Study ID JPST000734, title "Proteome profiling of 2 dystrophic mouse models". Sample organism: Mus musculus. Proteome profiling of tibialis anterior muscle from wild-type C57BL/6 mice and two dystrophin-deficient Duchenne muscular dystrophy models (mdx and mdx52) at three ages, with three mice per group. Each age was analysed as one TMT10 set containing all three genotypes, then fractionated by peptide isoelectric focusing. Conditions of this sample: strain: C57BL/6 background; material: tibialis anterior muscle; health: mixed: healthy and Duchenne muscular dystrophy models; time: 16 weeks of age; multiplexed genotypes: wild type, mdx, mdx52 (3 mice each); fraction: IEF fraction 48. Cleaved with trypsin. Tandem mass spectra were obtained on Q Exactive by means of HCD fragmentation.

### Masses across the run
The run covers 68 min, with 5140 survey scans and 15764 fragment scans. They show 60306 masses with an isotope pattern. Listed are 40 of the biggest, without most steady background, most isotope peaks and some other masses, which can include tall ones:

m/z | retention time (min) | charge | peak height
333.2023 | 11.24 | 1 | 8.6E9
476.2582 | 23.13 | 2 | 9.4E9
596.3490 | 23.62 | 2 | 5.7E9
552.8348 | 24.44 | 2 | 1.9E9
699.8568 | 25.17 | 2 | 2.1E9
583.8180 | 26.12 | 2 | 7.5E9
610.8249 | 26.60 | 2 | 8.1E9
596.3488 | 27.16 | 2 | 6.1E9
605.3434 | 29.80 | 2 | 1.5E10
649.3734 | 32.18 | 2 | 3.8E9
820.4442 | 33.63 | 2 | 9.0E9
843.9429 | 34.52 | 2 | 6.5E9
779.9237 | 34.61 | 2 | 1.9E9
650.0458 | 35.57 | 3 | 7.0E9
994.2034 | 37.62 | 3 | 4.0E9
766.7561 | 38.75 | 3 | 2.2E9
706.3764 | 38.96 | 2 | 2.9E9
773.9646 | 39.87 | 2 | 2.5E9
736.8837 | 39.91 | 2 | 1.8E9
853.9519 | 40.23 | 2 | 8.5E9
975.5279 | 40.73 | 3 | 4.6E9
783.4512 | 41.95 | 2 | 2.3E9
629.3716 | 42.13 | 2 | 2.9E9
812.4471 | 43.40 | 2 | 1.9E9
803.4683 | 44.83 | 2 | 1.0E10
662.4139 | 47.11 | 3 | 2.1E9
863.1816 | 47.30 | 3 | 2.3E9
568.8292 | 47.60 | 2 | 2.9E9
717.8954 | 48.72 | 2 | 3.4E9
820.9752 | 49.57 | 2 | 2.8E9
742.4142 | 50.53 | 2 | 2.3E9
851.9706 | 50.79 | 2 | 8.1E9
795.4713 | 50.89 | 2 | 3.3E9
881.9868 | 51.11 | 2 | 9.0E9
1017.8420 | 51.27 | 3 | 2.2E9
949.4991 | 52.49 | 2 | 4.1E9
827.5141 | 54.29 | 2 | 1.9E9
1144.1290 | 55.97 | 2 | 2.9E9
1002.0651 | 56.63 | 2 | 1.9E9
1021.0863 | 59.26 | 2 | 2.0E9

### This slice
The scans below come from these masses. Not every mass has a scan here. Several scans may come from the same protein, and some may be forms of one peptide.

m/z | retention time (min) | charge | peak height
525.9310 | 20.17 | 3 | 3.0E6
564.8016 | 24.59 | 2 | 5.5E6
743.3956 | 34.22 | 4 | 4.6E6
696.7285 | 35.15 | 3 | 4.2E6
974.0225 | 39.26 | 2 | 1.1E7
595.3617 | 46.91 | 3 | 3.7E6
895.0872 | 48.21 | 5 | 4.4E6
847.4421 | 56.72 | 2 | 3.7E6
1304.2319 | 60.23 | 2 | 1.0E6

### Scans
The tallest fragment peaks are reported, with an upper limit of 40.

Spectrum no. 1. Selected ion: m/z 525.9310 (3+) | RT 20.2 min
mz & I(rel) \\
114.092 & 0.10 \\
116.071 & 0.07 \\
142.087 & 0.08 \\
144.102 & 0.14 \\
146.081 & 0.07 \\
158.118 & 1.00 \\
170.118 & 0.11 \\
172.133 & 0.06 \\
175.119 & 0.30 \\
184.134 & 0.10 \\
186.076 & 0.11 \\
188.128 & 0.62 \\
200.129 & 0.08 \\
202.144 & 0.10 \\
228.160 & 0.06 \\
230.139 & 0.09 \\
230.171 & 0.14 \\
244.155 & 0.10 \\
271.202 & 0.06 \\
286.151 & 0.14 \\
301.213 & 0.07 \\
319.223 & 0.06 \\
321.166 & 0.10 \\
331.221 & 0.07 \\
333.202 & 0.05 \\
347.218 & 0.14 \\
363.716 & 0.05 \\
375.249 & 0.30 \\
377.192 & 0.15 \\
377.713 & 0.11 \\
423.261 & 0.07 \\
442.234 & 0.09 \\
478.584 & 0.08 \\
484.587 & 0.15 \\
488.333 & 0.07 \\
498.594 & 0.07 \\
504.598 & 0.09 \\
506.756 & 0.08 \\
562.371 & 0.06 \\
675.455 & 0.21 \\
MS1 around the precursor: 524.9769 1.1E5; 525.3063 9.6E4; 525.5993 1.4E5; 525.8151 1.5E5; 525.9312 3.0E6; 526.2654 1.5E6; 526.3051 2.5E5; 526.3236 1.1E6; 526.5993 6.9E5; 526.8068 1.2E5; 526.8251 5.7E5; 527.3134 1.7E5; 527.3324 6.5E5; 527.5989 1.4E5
Proposed peptide: (tmt)-EK(tmt)EELM(ox)ER, carrying a calcium ion in place of two protons (+37.947 Da) at an undetermined site [possible, 40%]
Protein: Radixin (Rdx, P26043), if the peptide is right
Fragment matches: 175.119: y1 +R, 377.713: b2++ +(tmt)-E(ca)K(tmt), 442.234: b3++ +E, 506.756: b4++ +E, 286.151: y2-H2O, 504.598: precursor-CH4SO+++, 230.171: whole tag

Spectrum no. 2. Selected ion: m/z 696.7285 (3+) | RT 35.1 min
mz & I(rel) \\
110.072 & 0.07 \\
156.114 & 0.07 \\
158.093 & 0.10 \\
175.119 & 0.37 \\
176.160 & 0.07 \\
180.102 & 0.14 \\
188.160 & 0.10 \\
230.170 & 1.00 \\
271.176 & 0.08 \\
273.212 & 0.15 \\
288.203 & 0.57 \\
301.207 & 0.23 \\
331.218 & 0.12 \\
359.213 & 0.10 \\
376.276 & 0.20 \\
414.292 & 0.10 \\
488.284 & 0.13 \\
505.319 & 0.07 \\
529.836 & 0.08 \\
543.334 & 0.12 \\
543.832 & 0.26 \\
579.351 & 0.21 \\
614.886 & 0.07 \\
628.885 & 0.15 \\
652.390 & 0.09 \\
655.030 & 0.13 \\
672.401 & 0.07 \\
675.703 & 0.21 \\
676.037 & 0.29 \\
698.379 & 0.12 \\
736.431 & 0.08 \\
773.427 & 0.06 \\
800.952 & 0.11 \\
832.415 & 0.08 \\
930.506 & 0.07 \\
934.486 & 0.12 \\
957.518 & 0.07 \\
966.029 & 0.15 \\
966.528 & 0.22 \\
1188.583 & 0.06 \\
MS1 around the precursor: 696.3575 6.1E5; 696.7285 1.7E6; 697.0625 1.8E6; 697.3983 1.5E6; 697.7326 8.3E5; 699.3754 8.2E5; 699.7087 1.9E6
Proposed peptide: (tmt)-AIEK(tmt)GEAVSQEAELR [confident, 99%]
Protein: Filamin-A-interacting protein 1 (Filip1, Q9CS72)
Fragment matches: 175.119: y1 +R, 288.203: y2 +L, 488.284: y4 +AE, 832.415: y7 +SQE, 1188.583: y11, 773.427: y12++ +K(tmt), 301.207: b1 +(tmt)-A, 414.292: b2 +I, 543.334: b3 +E, 543.832: b6++ +K(tmt)GE, 579.351: b7++ +A, 628.885: b8++ +V, 672.401: b9++ +S, 736.431: b10++ +Q, 800.952: b11++ +E, 158.093: y1-NH3, 271.176: y2-NH3, 273.212: a1, 230.170: whole tag

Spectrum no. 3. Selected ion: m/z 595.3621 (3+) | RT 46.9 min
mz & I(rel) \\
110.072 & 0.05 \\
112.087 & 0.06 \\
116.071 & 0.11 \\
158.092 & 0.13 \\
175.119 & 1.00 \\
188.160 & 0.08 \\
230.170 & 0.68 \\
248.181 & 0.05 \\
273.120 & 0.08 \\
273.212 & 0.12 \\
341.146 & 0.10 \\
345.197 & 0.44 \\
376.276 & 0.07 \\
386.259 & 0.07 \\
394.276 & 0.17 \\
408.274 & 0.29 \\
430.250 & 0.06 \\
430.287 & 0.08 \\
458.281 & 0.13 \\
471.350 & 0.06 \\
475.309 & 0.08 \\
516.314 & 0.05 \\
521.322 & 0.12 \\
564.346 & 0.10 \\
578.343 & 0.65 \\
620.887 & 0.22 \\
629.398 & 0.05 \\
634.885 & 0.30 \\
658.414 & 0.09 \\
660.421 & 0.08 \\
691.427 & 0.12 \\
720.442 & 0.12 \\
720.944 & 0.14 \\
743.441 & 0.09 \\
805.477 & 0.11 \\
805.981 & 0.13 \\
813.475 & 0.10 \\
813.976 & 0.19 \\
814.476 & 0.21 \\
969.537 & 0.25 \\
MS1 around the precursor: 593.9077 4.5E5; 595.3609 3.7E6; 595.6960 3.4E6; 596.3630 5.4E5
Proposed peptide: (tmt)-DIK(tmt)PENILIDR [probable, 90%]; else (tmt)-DLK(tmt)PENILLDR [unlikely, 5%]
Protein: Citron Rho-interacting kinase (Cit, P49025) (or a close relative)
Fragment matches (best match): 175.119: y1 +R, 516.314: y4 +LID, 629.398: y5 +I, 743.441: y6 +N, 969.537: y8 +PE, 720.442: y10++ +IK(tmt), 345.197: b1 +(tmt)-D, 458.281: b2 +I, 408.274: b3++ +K(tmt), 521.322: b5++ +PE, 578.343: b6++ +N, 634.885: b7++ +I, 691.427: b8++ +L, 805.477: b10++ +ID, 158.092: y1-NH3, 273.120: y2-NH3, 430.287: a2, 341.146: int PEN, 471.350: int IK(tmt), 112.087: imm R-NH3, 230.170: whole tag, 720.944: y10++ isotope, 805.981: b10++ isotope

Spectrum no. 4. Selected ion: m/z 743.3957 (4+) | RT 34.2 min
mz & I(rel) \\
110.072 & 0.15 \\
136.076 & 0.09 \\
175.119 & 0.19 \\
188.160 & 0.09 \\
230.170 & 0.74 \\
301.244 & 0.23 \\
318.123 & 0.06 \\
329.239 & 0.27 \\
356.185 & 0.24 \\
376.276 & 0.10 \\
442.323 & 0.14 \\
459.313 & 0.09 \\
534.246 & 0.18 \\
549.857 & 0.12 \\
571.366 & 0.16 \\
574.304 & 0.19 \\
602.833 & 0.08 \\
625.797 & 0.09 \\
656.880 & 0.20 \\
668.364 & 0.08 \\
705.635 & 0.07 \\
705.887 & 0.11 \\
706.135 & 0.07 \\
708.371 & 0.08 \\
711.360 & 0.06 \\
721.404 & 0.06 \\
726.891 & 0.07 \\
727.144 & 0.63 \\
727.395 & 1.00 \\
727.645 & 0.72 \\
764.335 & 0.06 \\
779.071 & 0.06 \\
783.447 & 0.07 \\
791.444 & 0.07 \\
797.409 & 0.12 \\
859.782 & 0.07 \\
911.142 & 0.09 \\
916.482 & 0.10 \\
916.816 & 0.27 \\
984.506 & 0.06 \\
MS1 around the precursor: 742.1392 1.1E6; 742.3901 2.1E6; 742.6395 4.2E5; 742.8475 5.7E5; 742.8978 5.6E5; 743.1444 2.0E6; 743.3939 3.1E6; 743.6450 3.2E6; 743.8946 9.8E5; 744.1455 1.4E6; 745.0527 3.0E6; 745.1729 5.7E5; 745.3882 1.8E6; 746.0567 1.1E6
Proposed peptide: (tmt)-VLEM(ox)EGK(tmt)DEEITK(tmt)TEAQC(cam)R with an M+1 precursor [confident, 99%]
Protein: Filamin-A-interacting protein 1 (Filip1, Q9CS72)
Fragment matches: 175.119: y1 +R, 534.246: y4 +AQC(cam), 764.335: y6 +TE, 668.364: y9++ +ITK(tmt), 797.409: y11++ +EE, 708.371: y14+++ +GK(tmt)D, 329.239: b1 +(tmt)-V, 442.323: b2 +L, 571.366: b3 +E, 318.123: y2-NH3, 783.447: b5-CH4SO, 916.482: b12-NH3++, 301.244: a1, 727.144: precursor-CH4SO++++, 230.170: whole tag, 727.395: precursor-CH4SO++++ isotope, 727.645: precursor-CH4SO++++ 2nd isotope

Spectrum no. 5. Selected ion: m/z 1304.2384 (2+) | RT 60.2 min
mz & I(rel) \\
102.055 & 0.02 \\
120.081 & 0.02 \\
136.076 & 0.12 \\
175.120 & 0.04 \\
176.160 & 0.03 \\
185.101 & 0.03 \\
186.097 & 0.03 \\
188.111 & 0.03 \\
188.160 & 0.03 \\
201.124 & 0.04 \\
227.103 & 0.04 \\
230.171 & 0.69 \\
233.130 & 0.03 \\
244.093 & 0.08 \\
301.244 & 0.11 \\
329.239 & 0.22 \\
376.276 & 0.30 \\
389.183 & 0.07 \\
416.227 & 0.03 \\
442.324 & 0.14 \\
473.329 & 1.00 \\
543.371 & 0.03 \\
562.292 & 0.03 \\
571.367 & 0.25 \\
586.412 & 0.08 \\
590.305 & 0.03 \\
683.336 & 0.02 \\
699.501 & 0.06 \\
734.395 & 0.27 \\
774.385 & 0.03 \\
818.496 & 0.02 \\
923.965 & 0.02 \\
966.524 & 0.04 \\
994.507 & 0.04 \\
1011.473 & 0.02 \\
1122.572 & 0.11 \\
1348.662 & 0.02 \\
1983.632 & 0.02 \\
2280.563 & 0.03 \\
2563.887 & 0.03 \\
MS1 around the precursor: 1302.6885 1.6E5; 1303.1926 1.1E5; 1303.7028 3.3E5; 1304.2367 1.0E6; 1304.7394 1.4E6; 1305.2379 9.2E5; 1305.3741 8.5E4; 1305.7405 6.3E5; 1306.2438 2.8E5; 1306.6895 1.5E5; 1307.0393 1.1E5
Proposed peptide: (tmt)-VLEM(diox)PYQGGELSMVILLPK(tmt) [probable, 90%]
Protein: Leukocyte elastase inhibitor A (Serpinb1a, Q9D154)
Fragment matches: 376.276: y1 +K(tmt), 473.329: y2 +P, 586.412: y3 +L, 699.501: y4 +L, 329.239: b1 +(tmt)-V, 442.324: b2 +L, 571.367: b3 +E, 734.395: b4 +M(diox), 994.507: b6 +PY, 1122.572: b7 +Q, 301.244: a1, 543.371: a3, 966.524: a6, 201.124: int LS, 244.093: int GGE, 389.183: int PYQ, 102.055: imm E, 136.076: imm Y, 230.171: whole tag

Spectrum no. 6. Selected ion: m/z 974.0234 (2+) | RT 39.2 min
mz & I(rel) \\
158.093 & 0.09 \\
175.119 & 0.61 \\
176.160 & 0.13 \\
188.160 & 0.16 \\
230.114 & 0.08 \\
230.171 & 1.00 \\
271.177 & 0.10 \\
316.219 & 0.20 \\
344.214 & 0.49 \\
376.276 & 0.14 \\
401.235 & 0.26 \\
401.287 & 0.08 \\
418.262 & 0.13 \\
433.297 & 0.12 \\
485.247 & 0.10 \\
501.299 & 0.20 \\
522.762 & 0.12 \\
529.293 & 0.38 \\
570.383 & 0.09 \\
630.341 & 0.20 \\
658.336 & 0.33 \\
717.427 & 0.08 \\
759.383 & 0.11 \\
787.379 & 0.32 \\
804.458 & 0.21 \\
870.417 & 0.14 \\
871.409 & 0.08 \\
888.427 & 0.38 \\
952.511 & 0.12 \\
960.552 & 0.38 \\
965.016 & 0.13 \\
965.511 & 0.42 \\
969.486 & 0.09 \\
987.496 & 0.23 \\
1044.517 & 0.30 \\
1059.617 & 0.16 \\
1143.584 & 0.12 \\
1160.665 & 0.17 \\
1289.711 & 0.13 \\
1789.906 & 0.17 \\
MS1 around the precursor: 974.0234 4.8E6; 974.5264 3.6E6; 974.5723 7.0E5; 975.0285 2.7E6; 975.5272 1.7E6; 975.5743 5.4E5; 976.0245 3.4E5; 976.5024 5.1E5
Proposed peptide: (tmt)-NGQEETVGVSSTQLIR [confident, 99%]
Protein: H-2 class II histocompatibility antigen, A-D beta chain (H2-Ab1, P01921) (or a close relative)
Fragment matches: 175.119: y1 +R, 401.287: y3 +LI, 717.427: y6 +STQ, 804.458: y7 +S, 960.552: y9 +GV, 1059.617: y10 +V, 1160.665: y11 +T, 1289.711: y12 +E, 344.214: b1 +(tmt)-N, 401.235: b2 +G, 529.293: b3 +Q, 658.336: b4 +E, 787.379: b5 +E, 888.427: b6 +T, 987.496: b7 +V, 1044.517: b8 +G, 1143.584: b9 +V, 158.093: y1-NH3, 271.177: y2-NH3, 870.417: b6-H2O, 871.409: b6-NH3, 969.486: b7-H2O, 316.219: a1, 501.299: a3, 630.341: a4, 759.383: a5, 965.016: precursor-H2O++, 965.511: precursor-NH3++, 230.114: int TQ, 230.171: whole tag

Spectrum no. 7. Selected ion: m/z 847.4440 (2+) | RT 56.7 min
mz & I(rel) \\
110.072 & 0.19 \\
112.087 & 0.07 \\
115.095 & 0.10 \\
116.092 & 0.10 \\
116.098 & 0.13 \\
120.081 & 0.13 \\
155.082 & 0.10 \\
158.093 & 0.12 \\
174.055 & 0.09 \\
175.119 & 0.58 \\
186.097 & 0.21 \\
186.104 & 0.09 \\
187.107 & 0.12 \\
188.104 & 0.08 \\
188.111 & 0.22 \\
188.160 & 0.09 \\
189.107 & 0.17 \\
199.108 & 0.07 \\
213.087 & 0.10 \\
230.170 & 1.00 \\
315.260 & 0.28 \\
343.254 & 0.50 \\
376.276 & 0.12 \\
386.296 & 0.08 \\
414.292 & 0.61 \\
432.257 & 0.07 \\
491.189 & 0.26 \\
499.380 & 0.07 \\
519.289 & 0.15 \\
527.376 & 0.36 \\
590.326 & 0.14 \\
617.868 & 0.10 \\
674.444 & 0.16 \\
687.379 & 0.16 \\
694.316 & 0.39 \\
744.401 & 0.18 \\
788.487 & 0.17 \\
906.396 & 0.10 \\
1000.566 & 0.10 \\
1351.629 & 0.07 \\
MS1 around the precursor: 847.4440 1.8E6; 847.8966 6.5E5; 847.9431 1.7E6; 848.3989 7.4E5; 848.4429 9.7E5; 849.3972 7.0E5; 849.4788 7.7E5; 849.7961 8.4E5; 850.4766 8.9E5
Proposed peptide: (tmt)-LALFNPDVSW(diox)DR [probable, 85%]
Protein: Cytochrome c oxidase subunit NDUFA4 (Ndufa4, Q62425)
Fragment matches: 175.119: y1 +R, 694.316: y5, 906.396: y7 +PD, 1351.629: y11, 343.254: b1 +(tmt)-L, 414.292: b2 +A, 527.376: b3 +L, 674.444: b4 +F, 788.487: b5 +N, 1000.566: b7 +PD, 158.093: y1-NH3, 491.189: y3-NH3, 315.260: a1, 386.296: a2, 499.380: a3, 187.107: int VS, 213.087: int PD, 112.087: imm R-NH3, 120.081: imm F, 230.170: whole tag

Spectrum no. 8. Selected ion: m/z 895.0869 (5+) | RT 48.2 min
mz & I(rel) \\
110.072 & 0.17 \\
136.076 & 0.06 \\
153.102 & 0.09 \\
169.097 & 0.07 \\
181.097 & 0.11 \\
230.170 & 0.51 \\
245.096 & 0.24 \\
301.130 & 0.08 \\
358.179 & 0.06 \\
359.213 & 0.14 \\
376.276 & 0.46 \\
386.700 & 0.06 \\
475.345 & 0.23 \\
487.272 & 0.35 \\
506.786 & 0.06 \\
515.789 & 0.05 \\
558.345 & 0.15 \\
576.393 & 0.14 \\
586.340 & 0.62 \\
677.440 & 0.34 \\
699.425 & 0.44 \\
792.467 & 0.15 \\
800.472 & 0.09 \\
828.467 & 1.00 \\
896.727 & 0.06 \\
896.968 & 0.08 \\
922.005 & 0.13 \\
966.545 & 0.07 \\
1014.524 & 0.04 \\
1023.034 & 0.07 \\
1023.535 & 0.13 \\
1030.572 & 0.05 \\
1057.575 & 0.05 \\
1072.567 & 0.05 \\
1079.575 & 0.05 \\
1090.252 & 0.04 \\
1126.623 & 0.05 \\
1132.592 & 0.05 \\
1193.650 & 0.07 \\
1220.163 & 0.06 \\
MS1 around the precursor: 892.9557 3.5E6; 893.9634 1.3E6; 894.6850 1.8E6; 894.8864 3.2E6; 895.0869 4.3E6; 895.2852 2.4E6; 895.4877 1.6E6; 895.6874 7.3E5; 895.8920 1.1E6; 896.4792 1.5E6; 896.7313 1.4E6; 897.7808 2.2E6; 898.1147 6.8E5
Proposed peptide: (tmt)-EQVLEPM(ox)LNGTDK(tmt)TPALISDYK(tmt)EYHTDTTVK(tmt) with an M+2 precursor [likely, 70%]; else (tmt)-EQVLEP(ox)MLNGTDK(tmt)TPALISDYK(tmt)EYHTDTTVK(tmt) with an M+2 precursor [unlikely, 15%]; else (tmt)-EQVLEPM(ox)LN(deam)GTDK(tmt)TPALISDYK(tmt)EYHTDTTVK(tmt) with an M+1 precursor [unlikely, 15%]
Protein: DNA topoisomerase 2-beta (Top2b, Q64511)
Fragment matches (best match): 376.276: y1 +K(tmt), 475.345: y2 +V, 576.393: y3 +T, 677.440: y4 +T, 792.467: y5 +D, 1030.572: y7 +HT, 515.789: y7++, 922.005: y11++, 1023.034: y13++ +SD, 1079.575: y14++ +I, 1220.163: y17++ +PAL, 966.545: y19+++ +K(tmt)T, 1057.575: y22+++ +GTD, 359.213: b1 +(tmt)-E, 487.272: b2 +Q, 586.340: b3 +V, 699.425: b4 +L, 828.467: b5 +E, 506.786: y7-H2O++, 1014.524: y13-NH3++, 558.345: a3, 800.472: a5, 169.097: int PA, 245.096: int PM(ox), 301.130: int YH, 358.179: int PM(ox)L, 110.072: imm H, 136.076: imm Y, 230.170: whole tag, 1023.535: y13++ isotope

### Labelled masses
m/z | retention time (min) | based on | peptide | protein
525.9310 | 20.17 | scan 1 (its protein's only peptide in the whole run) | (tmt)-EK(tmt)EELM(ox)ER plus a calcium ion in place of two protons (+37.947 Da), site not determined (only a guess) | Rdx, if the peptide is right (rests on one peptide)
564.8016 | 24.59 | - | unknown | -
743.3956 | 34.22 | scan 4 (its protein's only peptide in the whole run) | (tmt)-VLEM(ox)EGK(tmt)DEEITK(tmt)TEAQC(cam)R with an M+1 precursor | Filip1 (rests on one peptide)
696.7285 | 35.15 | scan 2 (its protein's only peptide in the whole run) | (tmt)-AIEK(tmt)GEAVSQEAELR | Filip1 (rests on one peptide)
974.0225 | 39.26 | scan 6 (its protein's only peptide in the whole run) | (tmt)-NGQEETVGVSSTQLIR | H2-Ab1 (or a close relative) (rests on one peptide)
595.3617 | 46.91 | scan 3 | (tmt)-DIK(tmt)PENILIDR | Cit (or a close relative)
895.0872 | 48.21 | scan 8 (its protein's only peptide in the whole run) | (tmt)-EQVLEPM(ox)LNGTDK(tmt)TPALISDYK(tmt)EYHTDTTVK(tmt) with an M+2 precursor (modification uncertain) | Top2b (rests on one peptide)
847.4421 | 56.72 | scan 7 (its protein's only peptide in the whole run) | (tmt)-LALFNPDVSW(diox)DR | Ndufa4 (rests on one peptide)
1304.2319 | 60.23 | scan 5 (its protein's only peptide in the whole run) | (tmt)-VLEM(diox)PYQGGELSMVILLPK(tmt) | Serpinb1a (rests on one peptide)

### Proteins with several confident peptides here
- Scans 2 and 4: 2 peptides of Filamin-A-interacting protein 1 (Filip1, Q9CS72). These scans cover residues 387-405 and 693-707 of its 1214 residues.